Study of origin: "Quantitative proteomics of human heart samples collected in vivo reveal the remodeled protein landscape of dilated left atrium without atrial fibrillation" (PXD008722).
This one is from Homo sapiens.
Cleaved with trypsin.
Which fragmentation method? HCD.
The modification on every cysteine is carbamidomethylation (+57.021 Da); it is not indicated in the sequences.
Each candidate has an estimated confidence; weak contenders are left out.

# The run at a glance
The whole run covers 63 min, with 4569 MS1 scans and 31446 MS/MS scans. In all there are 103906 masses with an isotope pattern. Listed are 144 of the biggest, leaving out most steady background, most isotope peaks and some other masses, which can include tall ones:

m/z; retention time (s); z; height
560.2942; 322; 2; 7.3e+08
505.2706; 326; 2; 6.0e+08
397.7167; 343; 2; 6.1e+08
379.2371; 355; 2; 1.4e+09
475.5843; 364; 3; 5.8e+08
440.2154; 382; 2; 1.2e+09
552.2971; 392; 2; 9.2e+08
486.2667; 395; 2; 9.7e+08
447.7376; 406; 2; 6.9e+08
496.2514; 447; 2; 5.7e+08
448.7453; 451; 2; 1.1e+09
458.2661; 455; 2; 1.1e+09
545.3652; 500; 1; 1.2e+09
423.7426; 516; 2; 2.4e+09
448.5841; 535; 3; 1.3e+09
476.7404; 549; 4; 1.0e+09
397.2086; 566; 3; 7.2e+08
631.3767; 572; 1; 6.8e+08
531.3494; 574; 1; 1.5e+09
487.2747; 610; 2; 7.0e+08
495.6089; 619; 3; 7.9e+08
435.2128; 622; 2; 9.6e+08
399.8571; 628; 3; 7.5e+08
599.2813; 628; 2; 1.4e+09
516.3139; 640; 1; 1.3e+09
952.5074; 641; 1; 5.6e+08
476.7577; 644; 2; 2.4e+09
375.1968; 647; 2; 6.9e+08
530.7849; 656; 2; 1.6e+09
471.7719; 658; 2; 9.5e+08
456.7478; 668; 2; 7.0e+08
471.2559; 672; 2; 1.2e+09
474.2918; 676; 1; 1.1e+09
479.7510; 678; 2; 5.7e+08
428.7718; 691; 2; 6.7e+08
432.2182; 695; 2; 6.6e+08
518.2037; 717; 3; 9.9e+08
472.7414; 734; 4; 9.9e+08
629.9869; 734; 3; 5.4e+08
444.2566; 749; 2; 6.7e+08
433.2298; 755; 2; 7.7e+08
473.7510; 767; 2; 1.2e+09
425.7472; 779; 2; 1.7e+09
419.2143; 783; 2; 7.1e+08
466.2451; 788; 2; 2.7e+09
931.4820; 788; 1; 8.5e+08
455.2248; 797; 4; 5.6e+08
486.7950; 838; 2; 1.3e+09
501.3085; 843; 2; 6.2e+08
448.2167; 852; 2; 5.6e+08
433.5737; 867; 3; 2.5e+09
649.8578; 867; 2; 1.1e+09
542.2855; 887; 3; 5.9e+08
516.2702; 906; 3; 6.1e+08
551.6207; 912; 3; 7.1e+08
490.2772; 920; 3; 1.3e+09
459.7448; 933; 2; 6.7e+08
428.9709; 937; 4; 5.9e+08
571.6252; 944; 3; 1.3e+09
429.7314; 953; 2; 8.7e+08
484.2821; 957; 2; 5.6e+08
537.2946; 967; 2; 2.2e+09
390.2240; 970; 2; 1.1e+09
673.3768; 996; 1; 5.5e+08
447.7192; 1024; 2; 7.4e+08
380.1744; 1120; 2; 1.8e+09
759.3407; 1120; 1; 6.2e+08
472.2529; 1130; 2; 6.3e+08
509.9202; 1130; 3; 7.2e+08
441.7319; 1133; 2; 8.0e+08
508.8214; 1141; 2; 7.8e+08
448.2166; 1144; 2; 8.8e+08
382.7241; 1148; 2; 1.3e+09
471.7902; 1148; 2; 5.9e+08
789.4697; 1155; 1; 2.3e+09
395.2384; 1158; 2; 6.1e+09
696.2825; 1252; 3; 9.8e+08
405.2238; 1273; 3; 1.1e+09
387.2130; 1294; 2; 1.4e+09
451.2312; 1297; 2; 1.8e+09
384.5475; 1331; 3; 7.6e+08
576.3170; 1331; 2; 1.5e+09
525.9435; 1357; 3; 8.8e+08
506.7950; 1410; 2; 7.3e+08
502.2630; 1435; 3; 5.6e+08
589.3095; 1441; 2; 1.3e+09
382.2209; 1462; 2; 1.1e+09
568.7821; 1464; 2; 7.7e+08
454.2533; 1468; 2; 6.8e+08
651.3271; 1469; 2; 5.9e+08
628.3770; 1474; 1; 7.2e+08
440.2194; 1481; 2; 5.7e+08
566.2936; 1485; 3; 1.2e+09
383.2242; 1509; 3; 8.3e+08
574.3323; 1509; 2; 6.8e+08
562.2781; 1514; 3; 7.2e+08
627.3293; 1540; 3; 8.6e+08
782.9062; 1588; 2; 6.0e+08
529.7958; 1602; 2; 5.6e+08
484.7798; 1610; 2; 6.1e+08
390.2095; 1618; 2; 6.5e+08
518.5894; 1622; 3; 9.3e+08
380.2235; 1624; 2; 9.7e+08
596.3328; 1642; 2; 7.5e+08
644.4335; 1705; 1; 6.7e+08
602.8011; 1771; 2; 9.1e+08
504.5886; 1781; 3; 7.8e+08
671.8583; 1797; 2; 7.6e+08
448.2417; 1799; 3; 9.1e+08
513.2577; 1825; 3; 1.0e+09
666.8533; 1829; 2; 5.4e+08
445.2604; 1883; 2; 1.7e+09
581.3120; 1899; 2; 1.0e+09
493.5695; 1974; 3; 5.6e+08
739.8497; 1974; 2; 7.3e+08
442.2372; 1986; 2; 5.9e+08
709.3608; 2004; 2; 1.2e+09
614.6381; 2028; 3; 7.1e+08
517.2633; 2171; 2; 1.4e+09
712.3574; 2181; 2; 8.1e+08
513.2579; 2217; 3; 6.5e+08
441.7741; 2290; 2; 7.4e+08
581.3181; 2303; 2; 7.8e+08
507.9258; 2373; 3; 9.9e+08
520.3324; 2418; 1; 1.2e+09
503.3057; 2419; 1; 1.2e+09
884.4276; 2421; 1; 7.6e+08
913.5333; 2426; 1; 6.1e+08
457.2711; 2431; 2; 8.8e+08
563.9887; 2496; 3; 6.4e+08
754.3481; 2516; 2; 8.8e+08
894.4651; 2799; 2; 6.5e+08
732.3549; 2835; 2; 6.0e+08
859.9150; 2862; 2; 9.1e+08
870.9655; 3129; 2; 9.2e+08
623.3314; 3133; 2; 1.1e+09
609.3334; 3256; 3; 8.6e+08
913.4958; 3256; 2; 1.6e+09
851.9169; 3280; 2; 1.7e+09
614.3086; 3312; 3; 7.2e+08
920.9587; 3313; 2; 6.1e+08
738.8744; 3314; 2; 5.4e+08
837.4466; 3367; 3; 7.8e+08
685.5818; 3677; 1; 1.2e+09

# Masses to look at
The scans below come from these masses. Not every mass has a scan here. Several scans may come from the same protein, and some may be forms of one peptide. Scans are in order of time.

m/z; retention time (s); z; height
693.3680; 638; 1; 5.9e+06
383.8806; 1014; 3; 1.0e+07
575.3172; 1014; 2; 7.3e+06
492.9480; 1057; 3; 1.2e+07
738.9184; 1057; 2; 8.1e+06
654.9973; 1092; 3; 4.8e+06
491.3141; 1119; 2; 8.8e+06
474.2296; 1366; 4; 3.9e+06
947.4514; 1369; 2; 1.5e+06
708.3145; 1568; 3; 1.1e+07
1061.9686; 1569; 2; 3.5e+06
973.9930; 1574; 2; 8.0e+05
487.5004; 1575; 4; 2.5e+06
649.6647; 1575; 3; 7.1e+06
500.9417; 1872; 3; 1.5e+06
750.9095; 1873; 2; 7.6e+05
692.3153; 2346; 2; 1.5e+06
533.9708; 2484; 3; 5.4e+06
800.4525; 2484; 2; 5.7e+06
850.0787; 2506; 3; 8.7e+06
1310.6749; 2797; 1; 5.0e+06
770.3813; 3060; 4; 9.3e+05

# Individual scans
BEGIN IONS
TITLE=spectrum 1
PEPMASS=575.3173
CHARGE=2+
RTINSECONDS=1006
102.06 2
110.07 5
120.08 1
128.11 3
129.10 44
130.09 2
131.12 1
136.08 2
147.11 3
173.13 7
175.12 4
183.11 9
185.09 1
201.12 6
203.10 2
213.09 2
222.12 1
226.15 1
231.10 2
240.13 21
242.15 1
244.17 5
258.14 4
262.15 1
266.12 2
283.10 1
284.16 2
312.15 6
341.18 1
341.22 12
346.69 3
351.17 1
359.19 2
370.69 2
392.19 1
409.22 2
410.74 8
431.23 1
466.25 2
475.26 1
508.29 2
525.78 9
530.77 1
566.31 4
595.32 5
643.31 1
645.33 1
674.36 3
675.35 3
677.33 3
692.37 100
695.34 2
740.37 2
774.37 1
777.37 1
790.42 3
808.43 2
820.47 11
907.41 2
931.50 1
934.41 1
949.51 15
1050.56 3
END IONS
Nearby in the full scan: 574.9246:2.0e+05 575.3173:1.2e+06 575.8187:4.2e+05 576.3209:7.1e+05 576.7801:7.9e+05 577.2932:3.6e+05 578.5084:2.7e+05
Assigned peaks: 175.12 y1; 262.15 y2; 409.22 y3; 508.29 y4; 595.32 y5; 692.37 y6; 346.69 y6 2+; 820.47 y7; 410.74 y7 2+; 949.51 y8; 475.26 y8 2+; 1050.56 y9; 525.78 y9 2+; 201.12 b2; 392.19 y3-NH3; 674.36 y6-H2O; 675.35 y6-NH3; 931.50 y8-H2O; 466.25 y8-H2O 2+; 183.11 b2-H2O; 312.15 b3-H2O; 173.13 a2; 566.31 precursor-H2O 2+; 185.09 int PS; 203.10 int TE-CO; 213.09 int TE-H2O; 226.15 int KP; 231.10 int TE; 240.13 int EK-H2O; 258.14 int EK; 284.16 int PSV; 341.18 int TEK-H2O; 359.19 int TEK; 431.23 int PSVF; 102.06 immonium E; 120.08 immonium F
Possible identities:
1. VTEKPSVFSR (0.99)

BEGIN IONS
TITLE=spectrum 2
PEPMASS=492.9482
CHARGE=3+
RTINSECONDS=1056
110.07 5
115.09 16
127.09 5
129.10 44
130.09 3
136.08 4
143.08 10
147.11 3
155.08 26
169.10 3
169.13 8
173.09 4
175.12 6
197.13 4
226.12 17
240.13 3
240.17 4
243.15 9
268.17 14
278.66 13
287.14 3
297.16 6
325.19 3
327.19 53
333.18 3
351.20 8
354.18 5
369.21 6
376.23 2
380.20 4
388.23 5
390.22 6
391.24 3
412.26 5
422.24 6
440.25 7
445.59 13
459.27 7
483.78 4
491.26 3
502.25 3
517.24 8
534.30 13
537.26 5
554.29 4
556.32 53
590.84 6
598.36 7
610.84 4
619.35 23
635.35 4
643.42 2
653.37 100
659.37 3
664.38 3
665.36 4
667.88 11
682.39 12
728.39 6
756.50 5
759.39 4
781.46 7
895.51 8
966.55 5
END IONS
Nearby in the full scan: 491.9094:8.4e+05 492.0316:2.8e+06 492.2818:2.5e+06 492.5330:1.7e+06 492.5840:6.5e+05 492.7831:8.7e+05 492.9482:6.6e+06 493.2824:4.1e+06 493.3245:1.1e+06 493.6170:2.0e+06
Assigned peaks: 175.12 y1; 388.23 y4; 459.27 y5; 556.32 y6; 278.66 y6 2+; 653.37 y7; 327.19 y7 2+; 781.46 y8; 391.24 y8 2+; 895.51 y9; 966.55 y10; 483.78 y10 2+; 534.30 y11 2+; 590.84 y12 2+; 619.35 y13 2+; 667.88 y14 2+; 445.59 y14 3+; 143.08 b2; 240.13 b3; 297.16 b4; 610.84 y13-NH3 2+; 659.37 y14-NH3 2+; 115.09 a2; 127.09 int PG-CO; 155.08 int PG; 169.10 int AP; 173.09 int TA; 226.12 int APG; 243.15 int NK; 268.17 int PGL; 287.14 int TAN; 369.21 int PGLT; 440.25 int PGLTA; 554.29 int PGLTAN
Possible identities:
1. AAPGLTANKPPAAAAR (0.99)

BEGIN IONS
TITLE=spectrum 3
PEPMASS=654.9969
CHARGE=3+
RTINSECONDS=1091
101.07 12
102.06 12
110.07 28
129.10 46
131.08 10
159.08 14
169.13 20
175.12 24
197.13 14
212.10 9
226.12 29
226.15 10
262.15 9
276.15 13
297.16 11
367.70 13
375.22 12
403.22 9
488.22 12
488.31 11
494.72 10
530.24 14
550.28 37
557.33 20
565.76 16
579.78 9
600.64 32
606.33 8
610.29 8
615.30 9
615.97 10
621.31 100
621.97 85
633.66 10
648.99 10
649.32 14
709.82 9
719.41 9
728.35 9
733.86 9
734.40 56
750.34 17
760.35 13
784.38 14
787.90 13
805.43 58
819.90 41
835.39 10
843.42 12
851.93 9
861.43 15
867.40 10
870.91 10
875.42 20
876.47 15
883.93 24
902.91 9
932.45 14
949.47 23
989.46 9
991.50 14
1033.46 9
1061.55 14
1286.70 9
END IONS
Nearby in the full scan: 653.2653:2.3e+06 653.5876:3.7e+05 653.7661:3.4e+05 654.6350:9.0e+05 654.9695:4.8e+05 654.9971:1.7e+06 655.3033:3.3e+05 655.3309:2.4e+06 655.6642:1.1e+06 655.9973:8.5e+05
Assigned peaks: 175.12 y1; 550.28 y4; 621.31 y5; 734.40 y6; 367.70 y6 2+; 805.43 y7; 403.22 y7 2+; 876.47 y8; 991.50 y9; 733.86 y13 2+; 784.38 y14 2+; 819.90 y15 2+; 883.93 y16 2+; 932.45 y17 2+; 621.97 y17 3+; 197.13 b2; 579.78 b11 2+; 615.30 b12 2+; 787.90 y15-CH4SO 2+; 851.93 y16-CH4SO 2+; 875.42 y16-NH3 2+; 169.13 a2; 633.66 precursor-CH4SO 3+; 648.99 precursor-H2O 3+; 649.32 precursor-NH3 3+; 131.08 int AS-CO; 159.08 int AS; 226.12 int PQ; 297.16 int PQA; 101.07 immonium Q; 102.06 immonium E
Possible identities:
1. VPQATKAEM[+15.9949]DAAIASCKR (0.99)

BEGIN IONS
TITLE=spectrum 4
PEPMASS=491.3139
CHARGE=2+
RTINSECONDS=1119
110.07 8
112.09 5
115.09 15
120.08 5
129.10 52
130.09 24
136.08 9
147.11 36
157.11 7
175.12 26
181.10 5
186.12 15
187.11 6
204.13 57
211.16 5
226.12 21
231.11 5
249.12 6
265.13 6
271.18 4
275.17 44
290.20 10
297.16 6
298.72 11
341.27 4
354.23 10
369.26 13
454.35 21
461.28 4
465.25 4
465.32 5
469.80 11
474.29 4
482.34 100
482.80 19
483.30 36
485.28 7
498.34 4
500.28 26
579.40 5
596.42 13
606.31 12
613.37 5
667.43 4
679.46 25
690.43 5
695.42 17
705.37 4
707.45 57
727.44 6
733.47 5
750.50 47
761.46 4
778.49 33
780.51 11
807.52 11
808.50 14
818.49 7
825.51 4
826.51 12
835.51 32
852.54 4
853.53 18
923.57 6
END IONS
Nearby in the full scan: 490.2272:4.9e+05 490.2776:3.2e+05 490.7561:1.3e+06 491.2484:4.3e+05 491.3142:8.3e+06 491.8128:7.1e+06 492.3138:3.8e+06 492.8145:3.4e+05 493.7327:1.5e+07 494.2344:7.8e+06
Assigned peaks: 147.11 y1; 204.13 y2; 275.17 y3; 500.28 y5; 613.37 y6; 825.51 y8; 369.26 b3; 482.34 b4; 579.40 b5; 290.20 b5 2+; 707.45 b6; 354.23 b6 2+; 778.49 b7; 835.51 b8; 129.10 y1-H2O; 130.09 y1-NH3; 186.12 y2-H2O; 187.11 y2-NH3; 465.32 b4-NH3; 690.43 b6-NH3; 761.46 b7-NH3; 818.49 b8-NH3; 341.27 a3; 454.35 a4; 679.46 a6; 750.50 a7; 807.52 a8; 482.80 precursor-NH3 2+; 226.12 int PQ; 297.16 int PQA; 112.09 immonium R-NH3
Possible identities:
1. RLVLPQAGK (0.99)

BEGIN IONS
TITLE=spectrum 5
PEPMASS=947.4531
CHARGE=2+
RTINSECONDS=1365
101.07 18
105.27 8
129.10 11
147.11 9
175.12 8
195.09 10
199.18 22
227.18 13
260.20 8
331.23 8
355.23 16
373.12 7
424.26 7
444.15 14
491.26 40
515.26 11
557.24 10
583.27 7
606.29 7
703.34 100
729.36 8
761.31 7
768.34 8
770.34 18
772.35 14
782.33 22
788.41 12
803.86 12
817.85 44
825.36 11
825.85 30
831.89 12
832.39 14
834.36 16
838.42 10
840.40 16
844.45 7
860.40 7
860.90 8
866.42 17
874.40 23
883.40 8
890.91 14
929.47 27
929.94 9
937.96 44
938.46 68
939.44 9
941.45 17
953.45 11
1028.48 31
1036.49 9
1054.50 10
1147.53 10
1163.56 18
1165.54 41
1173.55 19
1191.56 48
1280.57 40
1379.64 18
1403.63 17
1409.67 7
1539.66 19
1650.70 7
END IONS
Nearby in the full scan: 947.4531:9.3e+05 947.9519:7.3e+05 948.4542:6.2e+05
Assigned peaks: 147.11 y1; 260.20 y2; 331.23 y3; 491.26 y4; 606.29 y5; 703.34 y6; 840.40 y7; 941.45 y8; 1028.48 y9; 1165.54 y10; 583.27 y10 2+; 1280.57 y11; 1379.64 y12; 1539.66 y13; 770.34 y13 2+; 834.36 y14 2+; 890.91 y15 2+; 227.18 b2; 355.23 b3; 515.26 b4; 729.36 b6; 866.42 b7; 953.45 b8; 1054.50 b9; 1191.56 b10; 1403.63 b12; 782.33 b13 2+; 817.85 b14 2+; 874.40 b15 2+; 129.10 y1-H2O; 1147.53 y10-H2O; 1650.70 y14-NH3; 825.36 y14-H2O 2+; 825.85 y14-NH3 2+; 1036.49 b9-H2O; 1173.55 b10-H2O; 199.18 a2; 838.42 a7; 1163.56 a10; 373.12 int PDC; 444.15 int PDCA; 557.24 int PDCAL; 101.07 immonium Q
Possible identities:
1. LLQCVDHSTHPDCALK (0.99)

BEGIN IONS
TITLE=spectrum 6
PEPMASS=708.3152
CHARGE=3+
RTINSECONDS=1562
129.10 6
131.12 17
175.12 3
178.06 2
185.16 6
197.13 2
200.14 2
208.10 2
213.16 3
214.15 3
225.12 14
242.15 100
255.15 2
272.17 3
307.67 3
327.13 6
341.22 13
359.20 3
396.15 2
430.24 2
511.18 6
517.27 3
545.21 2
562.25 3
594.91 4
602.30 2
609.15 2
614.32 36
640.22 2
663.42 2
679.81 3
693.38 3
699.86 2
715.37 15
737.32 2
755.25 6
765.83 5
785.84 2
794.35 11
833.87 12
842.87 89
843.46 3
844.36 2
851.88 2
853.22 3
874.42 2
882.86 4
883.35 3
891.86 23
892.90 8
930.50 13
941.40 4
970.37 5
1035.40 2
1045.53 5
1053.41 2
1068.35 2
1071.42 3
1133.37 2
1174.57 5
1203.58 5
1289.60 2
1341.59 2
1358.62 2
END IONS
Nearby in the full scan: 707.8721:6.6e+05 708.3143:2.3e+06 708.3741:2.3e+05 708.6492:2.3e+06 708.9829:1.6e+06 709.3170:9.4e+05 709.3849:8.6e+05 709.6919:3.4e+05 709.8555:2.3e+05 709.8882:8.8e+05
Assigned peaks: 175.12 y1; 272.17 y2; 359.20 y3; 430.24 y4; 517.27 y5; 614.32 y6; 307.67 y6 2+; 715.37 y7; 843.46 y8; 930.50 y9; 1045.53 y10; 1174.57 y11; 1289.60 y12; 891.86 y17 2+; 594.91 y17 3+; 941.40 y18 2+; 242.15 b2; 341.22 b3; 255.15 y2-NH3; 1358.62 y13-H3PO4; 679.81 y13-H3PO4 2+; 737.32 y14-H3PO4 2+; 765.83 y15-H3PO4 2+; 794.35 y16-H3PO4 2+; 842.87 y17-H3PO4 2+; 883.35 y17-NH3 2+; 225.12 b2-NH3; 214.15 a2; 197.13 int VP; 327.13 int PGGD; 609.15 int PGGDS[+79.9663]D
Possible identities:
1. LQVPGGDS[+79.9663]DEDSKTPSASPR (0.98)

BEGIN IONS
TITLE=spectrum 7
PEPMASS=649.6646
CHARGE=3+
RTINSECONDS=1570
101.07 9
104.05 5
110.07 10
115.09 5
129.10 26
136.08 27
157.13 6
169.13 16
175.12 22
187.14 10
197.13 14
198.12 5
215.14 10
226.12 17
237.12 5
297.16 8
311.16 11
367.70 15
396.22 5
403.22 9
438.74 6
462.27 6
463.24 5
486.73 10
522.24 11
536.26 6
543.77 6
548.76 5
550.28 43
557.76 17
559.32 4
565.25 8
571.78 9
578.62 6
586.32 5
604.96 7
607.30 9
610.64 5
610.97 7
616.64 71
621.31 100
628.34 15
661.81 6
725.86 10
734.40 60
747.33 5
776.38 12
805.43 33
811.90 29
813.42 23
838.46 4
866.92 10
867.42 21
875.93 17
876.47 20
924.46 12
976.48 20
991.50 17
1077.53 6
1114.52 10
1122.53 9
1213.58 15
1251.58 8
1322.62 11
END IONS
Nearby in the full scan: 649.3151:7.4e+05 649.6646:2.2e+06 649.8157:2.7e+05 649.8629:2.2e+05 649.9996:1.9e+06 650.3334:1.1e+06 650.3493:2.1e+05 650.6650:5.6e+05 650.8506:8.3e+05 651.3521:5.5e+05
Compared with scan 3, the neutral mass is about 16.00 Da lighter. The peaks in common include scan 3's y4, y5, y6, y6 2+, y7, y7 2+, y8 and y9. Shifted by that mass, divided by the ion's charge: that scan's b11 2+ to 571.78, b12 2+ to 607.30, y13 2+ to 725.86, y14 2+ to 776.38, y15 2+ to 811.90.
Assigned peaks: 175.12 y1; 463.24 y3; 550.28 y4; 621.31 y5; 311.16 y5 2+; 734.40 y6; 367.70 y6 2+; 805.43 y7; 403.22 y7 2+; 876.47 y8; 438.74 y8 2+; 991.50 y9; 1122.53 y10; 1251.58 y11; 1322.62 y12; 661.81 y12 2+; 725.86 y13 2+; 776.38 y14 2+; 811.90 y15 2+; 875.93 y16 2+; 924.46 y17 2+; 616.64 y17 3+; 197.13 b2; 396.22 b4; 536.26 b10 2+; 571.78 b11 2+; 1213.58 b12; 607.30 b12 2+; 866.92 y16-H2O 2+; 867.42 y16-NH3 2+; 169.13 a2; 198.12 int PQ-CO; 226.12 int PQ; 297.16 int PQA; 101.07 immonium Q; 104.05 immonium M
Possible identities:
1. VPQATKAEMDAAIASCKR (0.99)

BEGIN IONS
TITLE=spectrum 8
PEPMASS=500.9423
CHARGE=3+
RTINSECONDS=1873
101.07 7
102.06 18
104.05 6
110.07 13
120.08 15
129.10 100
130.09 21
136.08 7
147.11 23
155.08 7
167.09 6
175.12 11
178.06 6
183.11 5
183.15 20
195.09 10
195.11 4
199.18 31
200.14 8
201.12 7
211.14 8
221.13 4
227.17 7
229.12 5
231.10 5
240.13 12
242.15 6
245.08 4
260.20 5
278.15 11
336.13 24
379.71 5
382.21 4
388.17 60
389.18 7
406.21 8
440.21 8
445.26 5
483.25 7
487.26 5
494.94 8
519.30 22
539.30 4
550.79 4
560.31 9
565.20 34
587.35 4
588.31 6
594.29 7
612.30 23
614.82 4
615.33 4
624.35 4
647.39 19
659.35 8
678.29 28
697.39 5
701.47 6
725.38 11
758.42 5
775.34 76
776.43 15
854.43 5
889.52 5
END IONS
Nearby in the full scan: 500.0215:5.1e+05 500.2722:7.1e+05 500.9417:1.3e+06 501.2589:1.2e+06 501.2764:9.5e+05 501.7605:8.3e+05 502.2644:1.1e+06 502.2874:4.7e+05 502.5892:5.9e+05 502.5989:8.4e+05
Assigned peaks: 147.11 y1; 278.15 y2; 406.21 y3; 519.30 y4; 647.39 y5; 776.43 y6; 889.52 y7; 445.26 y7 2+; 560.31 y9 2+; 624.35 y10 2+; 382.21 b4; 483.25 b5; 612.30 b6; 725.38 b7; 854.43 b8; 129.10 y1-H2O; 130.09 y1-NH3; 389.18 y3-NH3; 758.42 y6-H2O; 379.71 y6-H2O 2+; 594.29 b6-H2O; 539.30 b10-H2O 2+; 155.08 a2; 697.39 a7; 494.94 precursor-H2O 3+; 101.07 immonium Q; 102.06 immonium E; 104.05 immonium M
Possible identities:
1. [-17.0265]-QAAKTEIEKLQMK (0.99)

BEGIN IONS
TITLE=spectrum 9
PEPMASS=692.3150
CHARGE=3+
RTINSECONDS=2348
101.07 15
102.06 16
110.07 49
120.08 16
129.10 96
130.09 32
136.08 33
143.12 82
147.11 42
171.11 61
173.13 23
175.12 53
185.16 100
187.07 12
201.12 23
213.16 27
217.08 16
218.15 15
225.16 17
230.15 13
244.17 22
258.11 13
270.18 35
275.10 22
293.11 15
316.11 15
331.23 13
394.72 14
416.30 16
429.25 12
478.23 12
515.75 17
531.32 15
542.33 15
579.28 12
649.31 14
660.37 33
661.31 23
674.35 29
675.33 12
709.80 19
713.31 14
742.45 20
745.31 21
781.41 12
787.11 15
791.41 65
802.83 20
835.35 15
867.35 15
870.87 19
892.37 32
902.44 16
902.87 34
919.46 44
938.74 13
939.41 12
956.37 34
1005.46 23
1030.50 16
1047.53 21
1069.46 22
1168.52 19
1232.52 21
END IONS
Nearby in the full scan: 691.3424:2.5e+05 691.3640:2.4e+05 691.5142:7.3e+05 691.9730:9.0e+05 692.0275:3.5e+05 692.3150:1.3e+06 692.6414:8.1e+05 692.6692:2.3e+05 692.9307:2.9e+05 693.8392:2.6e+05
Assigned peaks: 175.12 y1; 649.31 y5; 956.37 y7; 1069.46 y8; 1232.52 y9; 709.80 y11 2+; 745.31 y12 2+; 802.83 y13 2+; 867.35 y14 2+; 902.87 y15 2+; 171.11 b2; 270.18 b3; 1005.46 b10; 892.37 y7-CH4SO; 1168.52 y9-CH4SO; 713.31 y12-CH4SO 2+; 835.35 y14-CH4SO 2+; 870.87 y15-CH4SO 2+; 143.12 a2; 258.11 int AGE; 316.11 int AED; 102.06 immonium E; 136.08 immonium Y
Possible identities:
1. GLVAEDAGEYLCM[+15.9949]CGKER via the M+1 peak (0.90)

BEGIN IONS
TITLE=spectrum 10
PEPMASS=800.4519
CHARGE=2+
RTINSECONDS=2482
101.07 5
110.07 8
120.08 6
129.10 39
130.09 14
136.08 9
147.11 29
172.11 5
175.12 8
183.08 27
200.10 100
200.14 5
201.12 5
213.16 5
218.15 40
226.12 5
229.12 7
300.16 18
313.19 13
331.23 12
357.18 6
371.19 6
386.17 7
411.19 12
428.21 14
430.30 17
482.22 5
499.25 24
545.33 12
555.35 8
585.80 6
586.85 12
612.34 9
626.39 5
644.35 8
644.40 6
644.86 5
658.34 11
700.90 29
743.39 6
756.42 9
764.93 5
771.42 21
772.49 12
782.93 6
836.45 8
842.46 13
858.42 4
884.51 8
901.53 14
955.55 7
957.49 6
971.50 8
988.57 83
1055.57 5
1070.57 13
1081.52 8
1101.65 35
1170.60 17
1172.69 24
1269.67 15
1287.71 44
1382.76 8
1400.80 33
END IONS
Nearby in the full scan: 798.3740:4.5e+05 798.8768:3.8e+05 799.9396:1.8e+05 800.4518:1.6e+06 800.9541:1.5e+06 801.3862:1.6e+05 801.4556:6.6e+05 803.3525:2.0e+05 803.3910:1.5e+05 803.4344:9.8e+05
Assigned peaks: 147.11 y1; 218.15 y2; 331.23 y3; 430.30 y4; 545.33 y5; 644.40 y6; 772.49 y7; 901.53 y8; 988.57 y9; 1101.65 y10; 1172.69 y11; 586.85 y11 2+; 1287.71 y12; 1400.80 y13; 700.90 y13 2+; 764.93 y14 2+; 200.10 b2; 313.19 b3; 428.21 b4; 499.25 b5; 612.34 b6; 1055.57 b10; 1170.60 b11; 585.80 b11 2+; 1269.67 b12; 1382.76 b13; 129.10 y1-H2O; 130.09 y1-NH3; 200.14 y2-H2O; 201.12 y2-NH3; 626.39 y6-H2O; 884.51 y8-NH3; 756.42 y14-NH3 2+; 183.08 b2-NH3; 411.19 b4-NH3; 482.22 b5-NH3; 172.11 a2; 213.16 int VI; 229.12 int LD; 300.16 int LDA; 357.18 int QLD; 101.07 immonium Q
Possible identities:
1. AQLDAISEKVDVIAK (0.99)

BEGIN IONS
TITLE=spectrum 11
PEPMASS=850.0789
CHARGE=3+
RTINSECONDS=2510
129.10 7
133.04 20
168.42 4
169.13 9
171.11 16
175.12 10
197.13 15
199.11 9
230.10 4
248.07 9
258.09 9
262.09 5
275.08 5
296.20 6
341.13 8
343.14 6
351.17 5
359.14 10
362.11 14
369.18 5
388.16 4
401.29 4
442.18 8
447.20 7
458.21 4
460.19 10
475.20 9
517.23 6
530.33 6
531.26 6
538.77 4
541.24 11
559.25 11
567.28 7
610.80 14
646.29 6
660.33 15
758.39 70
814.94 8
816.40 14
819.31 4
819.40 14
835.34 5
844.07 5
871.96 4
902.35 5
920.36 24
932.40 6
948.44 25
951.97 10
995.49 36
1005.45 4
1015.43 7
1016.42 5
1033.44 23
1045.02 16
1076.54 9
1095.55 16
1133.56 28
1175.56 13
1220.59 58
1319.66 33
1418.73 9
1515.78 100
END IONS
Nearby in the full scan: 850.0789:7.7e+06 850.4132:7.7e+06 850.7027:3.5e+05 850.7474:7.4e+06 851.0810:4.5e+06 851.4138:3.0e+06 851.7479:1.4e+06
Assigned peaks: 175.12 y1; 401.29 y3; 530.33 y4; 819.40 y6; 948.44 y7; 1076.54 y8; 538.77 y8 2+; 1133.56 y9; 567.28 y9 2+; 1220.59 y10; 610.80 y10 2+; 1319.66 y11; 660.33 y11 2+; 1418.73 y12; 1515.78 y13; 758.39 y13 2+; 814.94 y14 2+; 871.96 y15 2+; 951.97 y16 2+; 995.49 y17 2+; 1045.02 y18 2+; 1095.55 y19 2+; 1175.56 y20 2+; 816.40 y21 3+; 199.11 b2; 359.14 b3; 460.19 b4; 559.25 b5; 646.29 b6; 920.36 b8; 1033.44 b9; 341.13 b3-H2O; 442.18 b4-H2O; 541.24 b5-H2O; 902.35 b8-H2O; 1015.43 b9-H2O; 1016.42 b9-NH3; 171.11 a2; 531.26 a5; 1005.45 a9; 844.07 precursor-H2O 3+; 169.13 int PV-CO; 197.13 int PV; 230.10 int PC-CO; 248.07 int SC; 258.09 int PC; 262.09 int CT; 275.08 int CN; 296.20 int PVV; 362.11 int SCN; 388.16 int CNI; 458.21 int PCTV; 475.20 int SCNI; 133.04 immonium C(cam)
Possible identities:
1. TPCTVSCNIPVVSGKECEEIIR (0.99)

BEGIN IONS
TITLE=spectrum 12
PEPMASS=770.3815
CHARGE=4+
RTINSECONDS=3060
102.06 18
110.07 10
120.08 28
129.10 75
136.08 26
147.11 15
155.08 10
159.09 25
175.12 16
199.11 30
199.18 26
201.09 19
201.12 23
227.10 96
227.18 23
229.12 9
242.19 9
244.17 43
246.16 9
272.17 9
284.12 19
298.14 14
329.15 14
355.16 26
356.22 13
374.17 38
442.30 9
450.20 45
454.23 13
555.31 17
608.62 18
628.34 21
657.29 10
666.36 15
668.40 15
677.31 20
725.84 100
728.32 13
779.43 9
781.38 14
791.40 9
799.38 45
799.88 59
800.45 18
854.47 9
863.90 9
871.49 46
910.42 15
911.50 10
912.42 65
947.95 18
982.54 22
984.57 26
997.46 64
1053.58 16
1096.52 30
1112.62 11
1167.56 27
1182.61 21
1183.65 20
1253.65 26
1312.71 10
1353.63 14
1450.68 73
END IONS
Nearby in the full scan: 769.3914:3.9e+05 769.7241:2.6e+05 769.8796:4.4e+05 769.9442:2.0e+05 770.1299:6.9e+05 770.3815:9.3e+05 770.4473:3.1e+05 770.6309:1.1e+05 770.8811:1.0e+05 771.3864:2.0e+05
Assigned peaks: 175.12 y1; 246.16 y2; 666.36 y5; 781.38 y6; 910.42 y7; 997.46 y8; 1096.52 y9; 1167.56 y10; 1353.63 y12; 677.31 y12 2+; 1450.68 y13; 725.84 y13 2+; 799.38 y14 2+; 863.90 y15 2+; 912.42 y16 2+; 608.62 y16 3+; 947.95 y17 2+; 242.19 b2; 442.30 b4; 668.40 b6; 854.47 b7; 911.50 b8; 982.54 b9; 1053.58 b10; 1182.61 b11; 1253.65 b12; 155.08 int PG; 199.11 int PE-CO; 201.09 int AE; 201.12 int LS; 227.10 int PE; 284.12 int PGE; 298.14 int EAP; 329.15 int GAAE; 355.16 int PGEA; 374.17 int PEF; 454.23 int PGEAV; 657.29 int PEFPGE; 102.06 immonium E; 120.08 immonium F; 136.08 immonium Y; 159.09 immonium W; 799.88 y14 2+ isotope
Possible identities:
1. LKLSPEWGAAEAPEFPGEAVSEDEYKAR via the M+2 peak (0.99)

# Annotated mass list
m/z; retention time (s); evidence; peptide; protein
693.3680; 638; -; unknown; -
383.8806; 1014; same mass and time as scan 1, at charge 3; VTEKPSVFSR; OBSCN
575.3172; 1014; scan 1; VTEKPSVFSR; OBSCN
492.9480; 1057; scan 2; AAPGLTANKPPAAAAR; OBSCN
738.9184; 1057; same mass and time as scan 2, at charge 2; AAPGLTANKPPAAAAR; OBSCN
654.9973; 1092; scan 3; VPQATKAEM[+15.9949]DAAIASCKR; ALDH6A1
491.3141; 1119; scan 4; RLVLPQAGK; OBSCN
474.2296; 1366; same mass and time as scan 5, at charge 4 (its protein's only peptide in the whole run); LLQCVDHSTHPDCALK; BST1 (rests on one peptide)
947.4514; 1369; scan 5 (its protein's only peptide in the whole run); LLQCVDHSTHPDCALK; BST1 (rests on one peptide)
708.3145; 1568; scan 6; LQVPGGDS[+79.9663]DEDSKTPSASPR; OBSCN
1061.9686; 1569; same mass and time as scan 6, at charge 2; LQVPGGDS[+79.9663]DEDSKTPSASPR; OBSCN
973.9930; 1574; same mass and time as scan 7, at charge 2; VPQATKAEMDAAIASCKR; ALDH6A1
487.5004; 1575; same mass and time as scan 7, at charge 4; VPQATKAEMDAAIASCKR; ALDH6A1
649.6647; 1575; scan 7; VPQATKAEMDAAIASCKR; ALDH6A1
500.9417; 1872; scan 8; [-17.0265]-QAAKTEIEKLQMK; PSMA3
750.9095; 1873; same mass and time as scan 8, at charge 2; [-17.0265]-QAAKTEIEKLQMK; PSMA3
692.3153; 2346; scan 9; GLVAEDAGEYLCM[+15.9949]CGKER via the M+1 peak; OBSCN
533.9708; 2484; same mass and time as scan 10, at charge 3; AQLDAISEKVDVIAK; EARS2
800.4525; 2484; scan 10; AQLDAISEKVDVIAK; EARS2
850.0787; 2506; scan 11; TPCTVSCNIPVVSGKECEEIIR; FGB
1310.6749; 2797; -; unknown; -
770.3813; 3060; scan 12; LKLSPEWGAAEAPEFPGEAVSEDEYKAR via the M+2 peak; OBSCN

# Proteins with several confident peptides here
- Scans 1, 2, 4, 6, 9 and 12: 6 peptides of Obscurin (OBSCN, Q5VST9). These scans cover residues 699-714, 1130-1138, 3091-3100, 3685-3702, 5556-5575 and 5666-5693 of its 7968 residues.